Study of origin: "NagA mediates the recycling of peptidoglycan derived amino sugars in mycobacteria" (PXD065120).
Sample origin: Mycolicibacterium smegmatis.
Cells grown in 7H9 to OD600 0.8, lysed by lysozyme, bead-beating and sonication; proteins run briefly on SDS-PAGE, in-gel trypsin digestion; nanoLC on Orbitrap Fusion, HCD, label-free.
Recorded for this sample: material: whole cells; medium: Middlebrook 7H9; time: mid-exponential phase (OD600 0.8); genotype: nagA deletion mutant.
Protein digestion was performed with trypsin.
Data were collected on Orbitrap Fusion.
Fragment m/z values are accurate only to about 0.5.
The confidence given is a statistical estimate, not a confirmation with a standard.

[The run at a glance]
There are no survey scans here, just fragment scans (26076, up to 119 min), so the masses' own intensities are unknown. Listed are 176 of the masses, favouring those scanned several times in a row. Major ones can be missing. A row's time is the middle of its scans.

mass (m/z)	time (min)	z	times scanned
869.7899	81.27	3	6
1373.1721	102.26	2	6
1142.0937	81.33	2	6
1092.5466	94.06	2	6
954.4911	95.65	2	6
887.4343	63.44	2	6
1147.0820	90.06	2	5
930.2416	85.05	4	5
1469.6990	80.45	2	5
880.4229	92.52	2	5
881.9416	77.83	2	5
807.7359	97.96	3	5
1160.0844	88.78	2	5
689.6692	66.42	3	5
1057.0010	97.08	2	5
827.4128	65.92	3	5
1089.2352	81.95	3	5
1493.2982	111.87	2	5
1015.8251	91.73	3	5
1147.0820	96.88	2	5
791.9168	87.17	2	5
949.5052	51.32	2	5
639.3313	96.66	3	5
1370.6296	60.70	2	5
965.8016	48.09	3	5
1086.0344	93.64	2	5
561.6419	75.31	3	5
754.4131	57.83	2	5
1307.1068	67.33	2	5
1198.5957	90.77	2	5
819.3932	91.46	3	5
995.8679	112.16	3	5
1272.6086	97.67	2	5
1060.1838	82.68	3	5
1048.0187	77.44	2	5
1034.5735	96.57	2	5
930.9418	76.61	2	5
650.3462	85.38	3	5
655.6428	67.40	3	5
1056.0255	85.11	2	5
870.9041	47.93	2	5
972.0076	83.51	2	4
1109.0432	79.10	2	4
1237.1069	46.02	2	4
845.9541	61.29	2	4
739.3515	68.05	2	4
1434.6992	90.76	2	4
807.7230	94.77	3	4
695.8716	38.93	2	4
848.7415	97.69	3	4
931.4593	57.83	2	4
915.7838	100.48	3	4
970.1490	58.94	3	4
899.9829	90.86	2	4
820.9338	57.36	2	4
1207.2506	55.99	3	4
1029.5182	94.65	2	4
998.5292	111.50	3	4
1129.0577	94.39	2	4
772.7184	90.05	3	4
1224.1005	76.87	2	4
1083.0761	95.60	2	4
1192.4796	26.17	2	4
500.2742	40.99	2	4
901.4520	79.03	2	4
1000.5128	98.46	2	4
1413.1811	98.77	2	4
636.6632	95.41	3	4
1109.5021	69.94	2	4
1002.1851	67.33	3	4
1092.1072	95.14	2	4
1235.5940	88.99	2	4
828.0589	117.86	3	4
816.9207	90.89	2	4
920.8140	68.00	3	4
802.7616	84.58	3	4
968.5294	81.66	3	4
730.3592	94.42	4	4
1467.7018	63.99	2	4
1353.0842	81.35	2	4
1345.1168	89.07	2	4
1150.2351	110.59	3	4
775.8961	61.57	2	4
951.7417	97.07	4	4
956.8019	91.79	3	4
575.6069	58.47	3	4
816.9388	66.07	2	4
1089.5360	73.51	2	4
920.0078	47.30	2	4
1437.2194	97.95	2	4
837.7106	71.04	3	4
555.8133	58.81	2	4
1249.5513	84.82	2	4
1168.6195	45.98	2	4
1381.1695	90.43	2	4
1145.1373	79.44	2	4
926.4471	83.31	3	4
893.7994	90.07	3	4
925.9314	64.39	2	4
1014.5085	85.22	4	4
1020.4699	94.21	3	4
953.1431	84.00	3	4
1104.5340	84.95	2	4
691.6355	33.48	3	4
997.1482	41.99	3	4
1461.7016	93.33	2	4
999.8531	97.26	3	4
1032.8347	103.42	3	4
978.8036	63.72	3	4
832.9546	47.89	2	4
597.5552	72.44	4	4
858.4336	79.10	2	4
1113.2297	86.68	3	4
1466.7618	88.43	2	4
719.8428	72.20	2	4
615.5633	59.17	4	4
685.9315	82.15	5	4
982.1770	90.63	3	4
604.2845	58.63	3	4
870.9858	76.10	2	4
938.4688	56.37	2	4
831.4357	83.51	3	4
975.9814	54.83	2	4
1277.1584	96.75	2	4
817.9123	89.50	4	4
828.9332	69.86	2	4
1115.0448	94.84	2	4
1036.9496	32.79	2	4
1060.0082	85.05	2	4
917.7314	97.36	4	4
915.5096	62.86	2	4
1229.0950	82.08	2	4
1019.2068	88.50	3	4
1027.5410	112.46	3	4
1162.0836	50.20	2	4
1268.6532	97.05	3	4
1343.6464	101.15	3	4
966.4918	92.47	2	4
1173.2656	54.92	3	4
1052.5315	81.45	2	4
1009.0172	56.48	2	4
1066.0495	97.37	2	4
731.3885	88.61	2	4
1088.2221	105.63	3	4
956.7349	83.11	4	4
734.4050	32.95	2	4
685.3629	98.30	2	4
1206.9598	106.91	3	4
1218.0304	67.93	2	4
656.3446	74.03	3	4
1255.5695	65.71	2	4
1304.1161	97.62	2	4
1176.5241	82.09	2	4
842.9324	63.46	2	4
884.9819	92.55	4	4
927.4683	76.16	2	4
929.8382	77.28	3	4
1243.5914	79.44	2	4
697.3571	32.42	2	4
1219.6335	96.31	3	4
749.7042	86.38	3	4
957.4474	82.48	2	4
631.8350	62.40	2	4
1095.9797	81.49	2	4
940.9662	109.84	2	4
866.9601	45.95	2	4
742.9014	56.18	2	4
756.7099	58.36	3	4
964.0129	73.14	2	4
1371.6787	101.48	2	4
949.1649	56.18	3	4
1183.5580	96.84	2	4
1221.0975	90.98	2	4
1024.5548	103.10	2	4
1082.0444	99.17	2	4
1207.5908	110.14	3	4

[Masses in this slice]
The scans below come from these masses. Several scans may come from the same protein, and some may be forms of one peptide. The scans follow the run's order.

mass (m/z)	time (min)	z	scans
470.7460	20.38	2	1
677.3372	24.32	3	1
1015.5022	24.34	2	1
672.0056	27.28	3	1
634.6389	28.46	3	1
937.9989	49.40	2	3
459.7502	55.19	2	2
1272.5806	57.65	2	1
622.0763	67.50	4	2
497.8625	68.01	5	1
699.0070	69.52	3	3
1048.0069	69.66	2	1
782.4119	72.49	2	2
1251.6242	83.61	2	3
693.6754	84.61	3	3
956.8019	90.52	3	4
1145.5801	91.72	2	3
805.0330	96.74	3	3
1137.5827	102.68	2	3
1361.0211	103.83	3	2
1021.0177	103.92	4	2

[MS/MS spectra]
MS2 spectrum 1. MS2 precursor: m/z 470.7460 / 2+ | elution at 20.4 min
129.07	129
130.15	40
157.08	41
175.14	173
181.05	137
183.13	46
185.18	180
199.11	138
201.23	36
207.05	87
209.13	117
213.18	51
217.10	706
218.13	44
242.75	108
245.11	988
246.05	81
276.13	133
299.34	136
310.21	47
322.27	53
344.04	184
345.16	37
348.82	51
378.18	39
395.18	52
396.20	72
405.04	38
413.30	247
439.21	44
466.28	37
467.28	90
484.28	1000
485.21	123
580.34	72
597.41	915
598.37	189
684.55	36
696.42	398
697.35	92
Annotated peaks: 157.08 [y1-H2O], 175.14 [y1], 217.10 [a2], 242.75 [y4^2], 245.11 [b2], 276.13 [y2], 299.34 [y5^2], 344.04 [b3], 348.82 [y6^2], 395.18 [y3-H2O], 396.20 [y3-NH3], 413.30 [y3], 439.21 [b4-H2O], 466.28 [y4-H2O], 467.28 [y4-NH3], 484.28 [y4], 485.21 [y4 iso1], 580.34 [y5-NH3], 597.41 [y5], 598.37 [y5 iso1], 696.42 [y6], 697.35 [y6 iso1]
Plausible peptides:
1. DEVIAHTR (prob. 0.99)
Protein: Transketolase (tkt, A0QWY0)

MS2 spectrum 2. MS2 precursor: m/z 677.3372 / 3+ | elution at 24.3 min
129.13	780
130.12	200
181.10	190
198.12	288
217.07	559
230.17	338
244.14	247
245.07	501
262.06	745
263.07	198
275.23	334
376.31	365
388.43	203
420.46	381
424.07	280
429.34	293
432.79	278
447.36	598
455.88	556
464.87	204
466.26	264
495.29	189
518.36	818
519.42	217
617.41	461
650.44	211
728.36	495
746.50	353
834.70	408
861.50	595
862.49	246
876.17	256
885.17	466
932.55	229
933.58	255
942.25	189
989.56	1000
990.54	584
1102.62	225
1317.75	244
Annotated peaks: 129.13 [y1-H2O], 244.14 [b2-H2O], 245.07 [b2-NH3], 262.06 [b2], 275.23 [y2], 376.31 [y3], 429.34 [y4-H2O or b9^2], 447.36 [y4], 455.88 [b10-H2O^2], 464.87 [b10^2], 495.29 [y10^2], 518.36 [y5], 519.42 [y5 iso1], 617.41 [y6], 650.44 [y14-H2O^2], 728.36 [y15^2], 746.50 [y7], 834.70 [y18^2], 861.50 [y8], 862.49 [y8 iso1], 876.17 [y19-H2O^2], 885.17 [y19^2], 932.55 [y9], 933.58 [b20-H2O^2 or y20-NH3^2], 942.25 [y20^2], 989.56 [y10], 990.54 [y10 iso1], 1102.62 [y11], 1317.75 [y14]
Plausible peptides:
1. M[Oxidation]NTGGVHGSALGADEVAATKK (prob. 0.99)
Protein: Transketolase (tkt, A0QWY0)

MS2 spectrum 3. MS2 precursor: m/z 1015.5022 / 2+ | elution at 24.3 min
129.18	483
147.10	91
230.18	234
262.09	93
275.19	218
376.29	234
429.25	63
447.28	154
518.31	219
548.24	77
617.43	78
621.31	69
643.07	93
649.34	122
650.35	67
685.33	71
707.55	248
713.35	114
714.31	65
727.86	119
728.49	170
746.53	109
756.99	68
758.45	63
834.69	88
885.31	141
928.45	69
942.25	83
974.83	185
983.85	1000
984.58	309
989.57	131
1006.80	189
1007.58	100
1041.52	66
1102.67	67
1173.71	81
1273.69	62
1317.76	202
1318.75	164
The same neutral mass as scan 2, in a different charge state and at about the same time. The peaks in common include that scan's y7, y10, y11, y14, y15^2, y18^2, y19^2 and y20^2.
Annotated peaks: 129.18 [y1-H2O], 147.10 [y1], 262.09 [b2], 275.19 [y2], 376.29 [y3], 429.25 [y4-H2O], 447.28 [y4], 518.31 [y5], 548.24 [a6], 617.43 [y6], 643.07 [b14^2], 685.33 [a7], 707.55 [b15^2], 713.35 [b7], 714.31 [b7 iso1], 727.86 [y15^2], 728.49 [y7-H2O], 746.53 [y7], 756.99 [b16^2], 834.69 [y18^2], 885.31 [y19^2], 928.45 [b10], 942.25 [y20^2], 989.57 [y10], 1006.80 [precursor-H2O^2], 1041.52 [b11], 1102.67 [y11], 1173.71 [y12], 1317.76 [y14], 1318.75 [y14 iso1]
Plausible peptides:
1. M[Oxidation]NTGGVHGSALGADEVAATKK (prob. 0.99)
Protein: Transketolase (tkt, A0QWY0)

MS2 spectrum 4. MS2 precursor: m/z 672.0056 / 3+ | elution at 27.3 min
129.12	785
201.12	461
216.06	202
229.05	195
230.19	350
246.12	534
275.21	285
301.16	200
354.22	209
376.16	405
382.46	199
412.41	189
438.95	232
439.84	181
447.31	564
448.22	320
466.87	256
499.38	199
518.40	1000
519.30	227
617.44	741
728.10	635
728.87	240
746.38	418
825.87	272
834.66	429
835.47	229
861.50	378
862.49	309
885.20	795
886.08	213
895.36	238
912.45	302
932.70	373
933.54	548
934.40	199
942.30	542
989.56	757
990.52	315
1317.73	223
Against scan 2, the neutral mass is about 15.99 Da lighter. The peaks in common include that scan's y8, y9, y10, y14, y15^2, y18^2, y19^2 and y20^2. Shifted by that mass: scan 2's b2 to 246.12.
Annotated peaks: 129.12 [y1-H2O], 229.05 [b2-NH3], 246.12 [b2], 275.21 [y2], 376.16 [y3], 412.41 [b9-H2O^2], 447.31 [y4], 466.87 [y9^2], 518.40 [y5], 519.30 [y5 iso1], 617.44 [y6], 728.10 [y15^2], 746.38 [y7], 825.87 [y18-NH3^2 or y18-H2O^2], 834.66 [y18^2], 861.50 [y8], 885.20 [y19^2], 895.36 [b10-NH3], 912.45 [b10], 932.70 [y9], 942.30 [y20^2], 989.56 [y10], 990.52 [y10 iso1], 1317.73 [y14]
Plausible peptides:
1. MNTGGVHGSALGADEVAATKK (prob. 0.99)
Protein: Transketolase (tkt, A0QWY0)

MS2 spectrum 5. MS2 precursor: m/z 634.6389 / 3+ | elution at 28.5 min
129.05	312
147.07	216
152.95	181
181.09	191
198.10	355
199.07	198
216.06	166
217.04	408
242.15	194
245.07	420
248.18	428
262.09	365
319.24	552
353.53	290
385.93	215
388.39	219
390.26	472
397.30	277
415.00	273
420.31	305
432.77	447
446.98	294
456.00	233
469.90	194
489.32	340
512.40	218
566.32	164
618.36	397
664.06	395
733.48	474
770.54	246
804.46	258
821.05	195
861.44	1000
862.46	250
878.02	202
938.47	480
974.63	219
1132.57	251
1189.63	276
Compared with scan 2, this peptide measures about 128.09 Da lighter. Recurring here: that scan's b2. Moved by the same mass: that scan's y2 to 147.07 (y1 here), y3 to 248.18 (y2 here), y4 to 319.24 (y3 here), y5 to 390.26 (y4 here), y6 to 489.32 (y5 here).
Annotated peaks: 129.05 [y1-H2O], 147.07 [y1], 245.07 [b2-NH3 or y5^2], 248.18 [y2], 262.09 [b2], 319.24 [y3], 385.93 [b8^2], 390.26 [y4], 420.31 [b4], 456.00 [b10-H2O^2], 489.32 [y5], 512.40 [b11-H2O^2], 618.36 [y6], 664.06 [y14^2], 733.48 [y7], 770.54 [y17^2], 804.46 [y8], 821.05 [y18^2], 861.44 [y9], 862.46 [y9 iso1], 878.02 [y19^2], 974.63 [y10], 1132.57 [y12], 1189.63 [y13]
Plausible peptides:
1. M[Oxidation]NTGGVHGSALGADEVAATK (prob. 0.99)
Protein: Transketolase (tkt, A0QWY0)

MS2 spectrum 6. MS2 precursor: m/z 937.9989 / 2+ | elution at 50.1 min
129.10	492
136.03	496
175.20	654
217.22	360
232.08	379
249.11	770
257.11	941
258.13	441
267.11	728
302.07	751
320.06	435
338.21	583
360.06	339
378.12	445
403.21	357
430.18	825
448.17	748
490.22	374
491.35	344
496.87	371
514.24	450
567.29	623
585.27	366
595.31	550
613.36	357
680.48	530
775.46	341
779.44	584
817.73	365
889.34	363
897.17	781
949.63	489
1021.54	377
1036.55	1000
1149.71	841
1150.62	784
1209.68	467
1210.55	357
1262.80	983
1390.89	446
Annotated peaks: 175.20 [y1], 249.11 [b2-H2O], 267.11 [b2], 338.21 [b3], 430.18 [y4], 514.24 [a5], 567.29 [y5], 585.27 [a6], 595.31 [b6-H2O], 613.36 [b6], 680.48 [y6], 779.44 [y7], 949.63 [y9], 1036.55 [y10], 1149.71 [y11], 1262.80 [y12], 1390.89 [y14]
Plausible peptides:
1. EHAM[Oxidation]GAILSGIVLHGPTR (prob. 0.99)
Protein: Transketolase (tkt, A0QWY0)

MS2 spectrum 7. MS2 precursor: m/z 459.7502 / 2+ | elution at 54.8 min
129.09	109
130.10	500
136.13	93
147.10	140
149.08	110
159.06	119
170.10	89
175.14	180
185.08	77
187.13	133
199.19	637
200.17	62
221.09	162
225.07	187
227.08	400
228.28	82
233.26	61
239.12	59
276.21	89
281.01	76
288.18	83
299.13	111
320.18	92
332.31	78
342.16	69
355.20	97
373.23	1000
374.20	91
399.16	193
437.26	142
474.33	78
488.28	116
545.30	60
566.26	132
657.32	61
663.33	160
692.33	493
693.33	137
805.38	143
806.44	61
Annotated peaks: 129.09 [y1-H2O], 130.10 [y1-NH3], 147.10 [y1], 199.19 [a2], 227.08 [b2], 276.21 [y2], 355.20 [y3-H2O], 373.23 [y3], 374.20 [y3 iso1], 488.28 [y4], 692.33 [y6], 693.33 [y6 iso1], 805.38 [y7], 806.44 [y7 iso1]
Plausible peptides:
1. ILGFDPEK (prob. 0.98)
Protein: Transketolase (tkt, A0QWY0)

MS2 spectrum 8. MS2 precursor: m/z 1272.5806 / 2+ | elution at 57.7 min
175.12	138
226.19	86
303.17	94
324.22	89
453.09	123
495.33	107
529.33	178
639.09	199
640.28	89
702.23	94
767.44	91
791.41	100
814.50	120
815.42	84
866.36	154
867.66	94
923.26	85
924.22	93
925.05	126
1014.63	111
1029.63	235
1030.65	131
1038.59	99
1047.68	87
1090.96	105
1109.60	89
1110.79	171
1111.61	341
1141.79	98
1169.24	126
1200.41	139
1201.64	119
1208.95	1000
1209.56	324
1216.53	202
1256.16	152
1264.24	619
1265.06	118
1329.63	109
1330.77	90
Annotated peaks: 303.17 [y2], 324.22 [b3], 453.09 [b4], 529.33 [y4], 639.09 [b5], 640.28 [b5 iso1], 767.44 [b6], 814.50 [y6], 866.36 [b7], 1014.63 [y8], 1200.41 [y9], 1329.63 [y10], 1330.77 [y10 iso1]
Plausible peptides:
1. AHDEWQVSFDEWAEREPERK (prob. 0.99)
Protein: Transketolase (tkt, A0QWY0)

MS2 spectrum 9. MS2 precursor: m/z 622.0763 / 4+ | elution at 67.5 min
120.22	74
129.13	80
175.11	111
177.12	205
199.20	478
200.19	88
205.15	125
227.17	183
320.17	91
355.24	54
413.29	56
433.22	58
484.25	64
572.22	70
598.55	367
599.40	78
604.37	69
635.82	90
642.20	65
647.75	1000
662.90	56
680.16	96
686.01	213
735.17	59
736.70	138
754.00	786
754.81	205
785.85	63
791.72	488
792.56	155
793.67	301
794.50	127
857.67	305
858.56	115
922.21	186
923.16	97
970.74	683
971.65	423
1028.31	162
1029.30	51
Annotated peaks: 120.22 [immonium F], 175.11 [y1], 199.20 [a2], 227.17 [b2], 484.25 [y4], 598.55 [y10^2], 647.75 [y16^3], 662.90 [y11^2], 686.01 [y17^3 or b18-H2O^3], 736.70 [y12^2], 754.00 [y19^3], 791.72 [y20^3], 793.67 [y13^2], 857.67 [y14^2], 922.21 [y15^2], 970.74 [y16^2], 1028.31 [y17^2 or b18-H2O^2]
Plausible peptides:
1. ILGFDPEKNFEVRDEVIAHTR (prob. 0.99)
Protein: Transketolase (tkt, A0QWY0)

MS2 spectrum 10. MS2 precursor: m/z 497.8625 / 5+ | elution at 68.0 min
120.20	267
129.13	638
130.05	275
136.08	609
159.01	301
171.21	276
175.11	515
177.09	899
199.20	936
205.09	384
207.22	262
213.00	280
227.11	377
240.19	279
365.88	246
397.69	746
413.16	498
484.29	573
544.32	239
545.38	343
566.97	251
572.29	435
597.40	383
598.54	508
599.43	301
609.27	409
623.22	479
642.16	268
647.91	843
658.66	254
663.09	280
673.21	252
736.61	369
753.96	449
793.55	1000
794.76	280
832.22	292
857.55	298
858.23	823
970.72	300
The same neutral mass as scan 9, in a different charge state. Recurring here: scan 9's y4, y10^2, y11^2, y12^2, y13^2, y14^2, y16^2 and y19^3.
Annotated peaks: 120.20 [immonium F], 175.11 [y1], 199.20 [a2], 207.22 [y3^2], 227.11 [b2], 413.16 [y3], 484.29 [y4], 572.29 [y14^3 or b10-H2O^2], 597.40 [y5], 598.54 [y10^2], 663.09 [y11^2], 736.61 [y12^2], 753.96 [y19^3], 793.55 [y13^2], 857.55 [y14^2], 970.72 [y16^2]
Plausible peptides:
1. ILGFDPEKNFEVRDEVIAHTR (prob. 0.99)
Protein: Transketolase (tkt, A0QWY0)

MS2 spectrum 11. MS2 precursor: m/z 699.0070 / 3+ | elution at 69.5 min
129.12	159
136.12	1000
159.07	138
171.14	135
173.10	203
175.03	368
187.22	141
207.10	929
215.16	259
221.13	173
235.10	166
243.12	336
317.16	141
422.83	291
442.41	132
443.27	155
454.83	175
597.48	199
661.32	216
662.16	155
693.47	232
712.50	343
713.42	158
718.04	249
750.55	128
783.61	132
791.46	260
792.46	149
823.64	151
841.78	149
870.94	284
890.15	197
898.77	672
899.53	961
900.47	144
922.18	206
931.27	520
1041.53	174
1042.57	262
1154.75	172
Annotated peaks: 136.12 [immonium Y], 173.10 [y3^2], 175.03 [y1], 207.10 [a2], 235.10 [b2], 442.41 [y4], 454.83 [y7^2], 597.48 [b6], 693.47 [y11^2], 823.64 [y13^2], 922.18 [y16-H2O^2], 931.27 [y16^2]
Plausible peptides:
1. AYGGTFLQFSDYM[Oxidation]RPAVR (prob. 0.90)
Protein: Transketolase (tkt, A0QWY0)

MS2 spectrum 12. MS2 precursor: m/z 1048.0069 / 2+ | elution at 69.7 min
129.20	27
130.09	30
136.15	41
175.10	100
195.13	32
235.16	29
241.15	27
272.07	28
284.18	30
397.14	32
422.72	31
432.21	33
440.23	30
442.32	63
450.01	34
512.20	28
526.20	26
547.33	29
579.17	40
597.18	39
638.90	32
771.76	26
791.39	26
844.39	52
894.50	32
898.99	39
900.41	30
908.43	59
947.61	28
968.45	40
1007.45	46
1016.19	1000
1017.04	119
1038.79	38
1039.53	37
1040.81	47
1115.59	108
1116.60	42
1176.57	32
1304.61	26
The same neutral mass as scan 11, in a different charge state and at about the same time. Shared peaks include scan 11's b2, b6, y1 and y4.
Annotated peaks: 136.15 [immonium Y], 175.10 [y1], 235.16 [b2], 432.21 [b5-H2O], 442.32 [y4], 450.01 [b5], 579.17 [b6-H2O], 597.18 [b6], 908.43 [y7], 968.45 [b9-NH3]
Plausible peptides:
1. AYGGTFLQFSDYM[Oxidation]RPAVR (prob. 0.90)
Protein: Transketolase (tkt, A0QWY0)

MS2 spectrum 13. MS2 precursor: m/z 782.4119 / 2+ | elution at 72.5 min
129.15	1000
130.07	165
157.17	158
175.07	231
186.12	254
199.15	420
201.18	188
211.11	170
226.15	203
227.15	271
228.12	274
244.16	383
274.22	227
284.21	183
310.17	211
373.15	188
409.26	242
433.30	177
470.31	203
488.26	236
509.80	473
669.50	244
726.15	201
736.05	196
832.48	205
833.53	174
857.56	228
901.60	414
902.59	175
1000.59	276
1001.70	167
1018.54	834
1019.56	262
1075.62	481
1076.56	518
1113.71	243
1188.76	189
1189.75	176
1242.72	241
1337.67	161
Compared with scan 7, the neutral mass is about 645.32 Da heavier. Recurring here: scan 7's b2. Shifted by that mass: that scan's y3 to 1018.54 (y8 here), y6 to 1337.67 (y11 here).
Annotated peaks: 157.17 [y1-H2O], 175.07 [y1], 199.15 [a2], 227.15 [b2], 274.22 [y2], 284.21 [b3], 509.80 [y8^2], 669.50 [y11^2], 726.15 [y12^2], 1000.59 [y8-H2O], 1001.70 [y8-H2O iso1], 1018.54 [y8], 1019.56 [y8 iso1], 1337.67 [y11]
Plausible peptides:
1. ILGFDPEKNFEVR (prob. 0.99)
Protein: Transketolase (tkt, A0QWY0)

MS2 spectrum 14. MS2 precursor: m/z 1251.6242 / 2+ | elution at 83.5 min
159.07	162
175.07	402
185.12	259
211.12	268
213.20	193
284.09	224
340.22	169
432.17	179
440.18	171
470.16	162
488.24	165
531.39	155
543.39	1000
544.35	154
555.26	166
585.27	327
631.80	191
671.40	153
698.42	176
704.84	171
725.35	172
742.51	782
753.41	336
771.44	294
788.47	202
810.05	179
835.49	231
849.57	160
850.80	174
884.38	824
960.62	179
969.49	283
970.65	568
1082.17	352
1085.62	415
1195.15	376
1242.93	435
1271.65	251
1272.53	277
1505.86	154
Annotated peaks: 159.07 [immonium W], 175.07 [y1], 211.12 [b2], 340.22 [b3], 543.39 [y5], 544.35 [y5 iso1], 555.26 [a5], 671.40 [y6], 698.42 [b6], 704.84 [y12^2], 742.51 [y7], 753.41 [y13^2], 810.05 [y14^2], 884.38 [b8], 960.62 [y17^2], 969.49 [a9], 970.65 [y9], 1082.17 [y19^2], 1085.62 [y10], 1195.15 [y21^2], 1242.93 [precursor-H2O^2], 1271.65 [y11], 1505.86 [y13]
Plausible peptides:
1. LPEGWDADLPHWDLDAKPVATR (prob. 0.99)
Protein: Transketolase (tkt, A0QWY0)

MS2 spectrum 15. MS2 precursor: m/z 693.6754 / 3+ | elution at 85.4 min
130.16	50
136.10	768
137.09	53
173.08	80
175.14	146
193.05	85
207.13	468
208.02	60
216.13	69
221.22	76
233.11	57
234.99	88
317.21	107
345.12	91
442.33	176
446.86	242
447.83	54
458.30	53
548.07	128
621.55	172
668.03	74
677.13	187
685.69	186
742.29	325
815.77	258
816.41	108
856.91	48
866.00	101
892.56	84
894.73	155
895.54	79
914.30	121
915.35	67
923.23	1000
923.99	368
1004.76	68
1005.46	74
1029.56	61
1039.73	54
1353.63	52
Relative to scan 11, this peptide measures about 15.99 Da lighter. The peaks in common include scan 11's b2, y1, y3^2 and y4. Moved by the same mass, divided by the ion's charge: scan 11's y7^2 to 446.86, y11^2 to 685.69, y13^2 to 815.77, y16^2 to 923.23.
Annotated peaks: 136.10 [immonium Y], 173.08 [y3^2], 175.14 [y1], 207.13 [a2], 234.99 [b2], 345.12 [y3], 442.33 [y4], 446.86 [y7^2], 548.07 [y9^2], 621.55 [y10^2], 685.69 [y11^2], 742.29 [y12^2], 815.77 [y13^2], 856.91 [y14-H2O^2], 866.00 [y14^2], 892.56 [y7], 894.73 [y15^2 or b16-H2O^2], 914.30 [y16-H2O^2 or y16-NH3^2], 923.23 [y16^2], 1004.76 [y17^2]
Plausible peptides:
1. AYGGTFLQFSDYMRPAVR (prob. 0.99)
Protein: Transketolase (tkt, A0QWY0)

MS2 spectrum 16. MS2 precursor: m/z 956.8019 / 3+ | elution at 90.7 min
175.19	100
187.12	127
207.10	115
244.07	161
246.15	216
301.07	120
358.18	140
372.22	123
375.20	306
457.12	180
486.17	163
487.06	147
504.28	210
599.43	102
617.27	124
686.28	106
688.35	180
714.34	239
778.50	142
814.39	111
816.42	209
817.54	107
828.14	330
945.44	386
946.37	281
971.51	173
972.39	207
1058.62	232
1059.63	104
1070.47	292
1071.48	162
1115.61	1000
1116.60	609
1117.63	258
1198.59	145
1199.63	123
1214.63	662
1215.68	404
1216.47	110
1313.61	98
Annotated peaks: 175.19 [y1], 207.10 [a2], 246.15 [y2], 375.20 [y3], 486.17 [b8^2 or y4-H2O], 504.28 [y4], 617.27 [y5], 688.35 [y6], 714.34 [b6 or y13^2], 778.50 [b14^2], 814.39 [a7], 816.42 [y7], 817.54 [y7 iso1], 828.14 [b15^2], 945.44 [y8], 946.37 [y8 iso1], 971.51 [b8], 1058.62 [y9], 1059.63 [y9 iso1], 1070.47 [b9], 1071.48 [b9 iso1], 1115.61 [y10], 1116.60 [y10 iso1], 1198.59 [b10], 1199.63 [b10 iso1], 1214.63 [y11], 1215.68 [y11 iso1], 1313.61 [y12]
Plausible peptides:
1. AYGWHVQEVQGGENVVGIEQALEEAR (prob. 0.99)
Protein: Transketolase (tkt, A0QWY0)

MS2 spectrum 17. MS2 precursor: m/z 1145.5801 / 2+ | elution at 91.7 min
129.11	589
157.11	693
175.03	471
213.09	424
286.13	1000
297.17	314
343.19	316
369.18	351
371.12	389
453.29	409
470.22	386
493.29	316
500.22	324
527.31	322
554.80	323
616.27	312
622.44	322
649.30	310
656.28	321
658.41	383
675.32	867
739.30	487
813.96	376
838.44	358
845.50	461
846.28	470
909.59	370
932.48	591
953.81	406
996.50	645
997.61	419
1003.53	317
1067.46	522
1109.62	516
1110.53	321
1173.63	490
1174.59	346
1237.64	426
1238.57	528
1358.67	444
Annotated peaks: 129.11 [a2], 157.11 [b2], 175.03 [y1], 286.13 [b3], 500.22 [b5], 658.41 [b7], 739.30 [y7], 838.44 [y8], 845.50 [y18^2], 996.50 [y10], 997.61 [y10 iso1], 1067.46 [y11], 1237.64 [y13]
Plausible peptides:
1. GVEITTGPLGQGLASAVGM[Oxidation]AM[Oxidation]AAR (prob. 0.99)
Protein: Transketolase (tkt, A0QWY0)

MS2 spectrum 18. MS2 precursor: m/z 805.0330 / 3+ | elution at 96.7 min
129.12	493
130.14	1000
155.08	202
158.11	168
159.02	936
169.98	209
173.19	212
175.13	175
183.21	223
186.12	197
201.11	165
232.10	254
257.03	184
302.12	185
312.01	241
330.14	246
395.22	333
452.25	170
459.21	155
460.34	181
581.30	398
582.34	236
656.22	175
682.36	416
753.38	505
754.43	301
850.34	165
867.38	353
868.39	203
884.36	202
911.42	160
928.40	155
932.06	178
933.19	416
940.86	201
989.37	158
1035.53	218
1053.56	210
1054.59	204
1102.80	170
Annotated peaks: 129.12 [b2], 158.11 [y1-NH3], 159.02 [immonium W], 175.13 [y1], 232.10 [y2], 302.12 [a4], 330.14 [b4], 395.22 [y3], 459.21 [b5-H2O], 581.30 [y4], 682.36 [y5], 753.38 [y6], 754.43 [y6 iso1], 850.34 [y7-NH3], 867.38 [y7], 868.39 [y7 iso1], 911.42 [b10-NH3], 928.40 [b10], 940.86 [y16^2], 1035.53 [y8-H2O], 1053.56 [y8]
Plausible peptides:
1. GANSFGPPSISTEDWNATWYGR (prob. 0.99)
Protein: Transketolase (tkt, A0QWY0)

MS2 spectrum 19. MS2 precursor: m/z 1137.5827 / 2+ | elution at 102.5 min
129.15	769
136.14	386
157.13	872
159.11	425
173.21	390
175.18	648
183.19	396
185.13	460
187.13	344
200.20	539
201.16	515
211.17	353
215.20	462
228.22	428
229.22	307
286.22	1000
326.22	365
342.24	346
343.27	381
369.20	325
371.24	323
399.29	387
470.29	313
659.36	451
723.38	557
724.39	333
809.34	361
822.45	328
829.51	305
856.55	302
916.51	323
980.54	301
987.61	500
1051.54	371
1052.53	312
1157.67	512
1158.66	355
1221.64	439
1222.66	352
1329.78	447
Annotated peaks: 129.15 [a2], 157.13 [b2], 175.18 [y1], 228.22 [y2-H2O], 286.22 [b3], 371.24 [a4], 399.29 [b4], 723.38 [y7], 724.39 [y7 iso1], 822.45 [y8], 980.54 [y10], 1051.54 [y11], 1052.53 [y11 iso1], 1221.64 [y13], 1222.66 [y13 iso1]
Plausible peptides:
1. GVEITTGPLGQGLASAVGM[Oxidation]AMAAR (prob. 0.45)
2. GVEITTGPLGQGLASAVGMAM[Oxidation]AAR (prob. 0.45)
These differ only in where the modification sits.
Protein: Transketolase (tkt, A0QWY0)

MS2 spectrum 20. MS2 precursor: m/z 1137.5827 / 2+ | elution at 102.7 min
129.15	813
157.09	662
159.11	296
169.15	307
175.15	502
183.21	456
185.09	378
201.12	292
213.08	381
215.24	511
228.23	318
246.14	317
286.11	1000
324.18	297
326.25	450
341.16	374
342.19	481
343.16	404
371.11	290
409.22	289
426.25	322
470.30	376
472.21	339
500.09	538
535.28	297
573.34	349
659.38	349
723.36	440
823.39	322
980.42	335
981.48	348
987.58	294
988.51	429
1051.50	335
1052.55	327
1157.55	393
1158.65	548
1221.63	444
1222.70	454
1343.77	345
Relative to scan 17, the neutral mass is about 15.99 Da lighter. The peaks in common include scan 17's b2, b3 and y1. Moved by the same mass: scan 17's y7 to 723.36, y10 to 980.42, y11 to 1051.50, y13 to 1221.63.
Annotated peaks: 129.15 [a2], 157.09 [b2], 175.15 [y1], 228.23 [y2-H2O], 246.14 [y2], 286.11 [b3], 371.11 [a4], 535.28 [y5], 573.34 [a6], 723.36 [y7], 980.42 [y10], 1051.50 [y11], 1221.63 [y13]
Plausible peptides:
1. GVEITTGPLGQGLASAVGMAM[Oxidation]AAR (prob. 0.80)
2. GVEITTGPLGQGLASAVGM[Oxidation]AMAAR (prob. 0.10)
These differ only in where the modification sits.
Protein: Transketolase (tkt, A0QWY0)

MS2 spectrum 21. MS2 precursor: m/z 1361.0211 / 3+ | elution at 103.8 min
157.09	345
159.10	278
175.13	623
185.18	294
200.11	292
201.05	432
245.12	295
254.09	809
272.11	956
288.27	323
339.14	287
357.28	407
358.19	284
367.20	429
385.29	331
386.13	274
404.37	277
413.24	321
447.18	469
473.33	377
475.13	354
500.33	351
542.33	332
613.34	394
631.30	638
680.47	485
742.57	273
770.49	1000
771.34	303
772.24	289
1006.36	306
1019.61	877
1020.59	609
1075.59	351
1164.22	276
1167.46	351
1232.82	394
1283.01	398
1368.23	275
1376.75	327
Annotated peaks: 157.09 [y1-H2O or a2], 159.10 [immonium W], 175.13 [y1], 185.18 [b2], 272.11 [b3], 288.27 [y2], 385.29 [b4], 613.34 [b6-H2O], 631.30 [b6], 680.47 [y6], 770.49 [y14^2], 1006.36 [y19^2], 1019.61 [y9], 1020.59 [y9 iso1], 1283.01 [y24^2]
Plausible peptides:
1. LASLMDIDPIYVWTHDSIGLGEDGPTHQPIEHLAALR (prob. 0.90)
Protein: Transketolase (tkt, A0QWY0)

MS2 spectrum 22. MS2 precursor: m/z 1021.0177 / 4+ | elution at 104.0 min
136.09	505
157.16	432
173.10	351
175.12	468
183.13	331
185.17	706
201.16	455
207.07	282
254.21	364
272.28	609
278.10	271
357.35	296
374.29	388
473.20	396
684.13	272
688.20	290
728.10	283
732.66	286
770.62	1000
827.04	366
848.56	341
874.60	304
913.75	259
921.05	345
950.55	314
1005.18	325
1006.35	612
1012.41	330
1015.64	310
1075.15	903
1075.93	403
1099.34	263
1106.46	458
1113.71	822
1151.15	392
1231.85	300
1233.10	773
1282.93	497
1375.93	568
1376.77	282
The same neutral mass as scan 21, at another charge and at about the same time. Recurring here: that scan's b2, b3, y1, y19^2 and y24^2.
Annotated peaks: 136.09 [immonium Y], 157.16 [a2 or y1-H2O], 175.12 [y1], 185.17 [b2], 254.21 [b3-H2O], 272.28 [b3], 357.35 [a4], 921.05 [y17^2], 950.55 [y26^3], 1005.18 [y27^3], 1006.35 [y19^2], 1075.15 [y29^3], 1106.46 [y21^2], 1113.71 [y30^3], 1151.15 [y31^3], 1233.10 [y33^3], 1282.93 [y24^2], 1375.93 [y25^2]
Plausible peptides:
1. LASLMDIDPIYVWTHDSIGLGEDGPTHQPIEHLAALR (prob. 0.90)
Protein: Transketolase (tkt, A0QWY0)

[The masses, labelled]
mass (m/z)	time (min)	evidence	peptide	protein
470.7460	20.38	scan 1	DEVIAHTR	tkt
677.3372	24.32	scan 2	M[Oxidation]NTGGVHGSALGADEVAATKK	tkt
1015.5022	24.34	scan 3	M[Oxidation]NTGGVHGSALGADEVAATKK	tkt
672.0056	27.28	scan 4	MNTGGVHGSALGADEVAATKK	tkt
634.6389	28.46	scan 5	M[Oxidation]NTGGVHGSALGADEVAATK	tkt
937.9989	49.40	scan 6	EHAM[Oxidation]GAILSGIVLHGPTR	tkt
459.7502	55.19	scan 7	ILGFDPEK	tkt
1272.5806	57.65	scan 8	AHDEWQVSFDEWAEREPERK	tkt
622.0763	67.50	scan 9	ILGFDPEKNFEVRDEVIAHTR	tkt
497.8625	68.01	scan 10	ILGFDPEKNFEVRDEVIAHTR	tkt
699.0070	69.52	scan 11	AYGGTFLQFSDYM[Oxidation]RPAVR	tkt
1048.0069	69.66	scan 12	AYGGTFLQFSDYM[Oxidation]RPAVR	tkt
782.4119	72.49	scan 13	ILGFDPEKNFEVR	tkt
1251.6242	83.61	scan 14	LPEGWDADLPHWDLDAKPVATR	tkt
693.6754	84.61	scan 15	AYGGTFLQFSDYMRPAVR	tkt
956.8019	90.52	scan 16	AYGWHVQEVQGGENVVGIEQALEEAR	tkt
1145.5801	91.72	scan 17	GVEITTGPLGQGLASAVGM[Oxidation]AM[Oxidation]AAR	tkt
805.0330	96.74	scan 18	GANSFGPPSISTEDWNATWYGR	tkt
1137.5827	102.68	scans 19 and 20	GVEITTGPLGQGLASAVGMAM[Oxidation]AAR (site uncertain)	tkt
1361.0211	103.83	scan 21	LASLMDIDPIYVWTHDSIGLGEDGPTHQPIEHLAALR	tkt
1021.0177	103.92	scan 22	LASLMDIDPIYVWTHDSIGLGEDGPTHQPIEHLAALR	tkt

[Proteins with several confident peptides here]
- Scans 1, 2, 3, 4, 5, 6, 7, 8, 9, 10, 11, 12, 13, 14, 15, 16, 17, 18, 19, 20, 21 and 22: 14 peptides of Transketolase (tkt, A0QWY0). These scans cover residues 127-150, 229-254, 277-318, 327-346, 357-378, 412-433 and 441-513 of its 696 residues.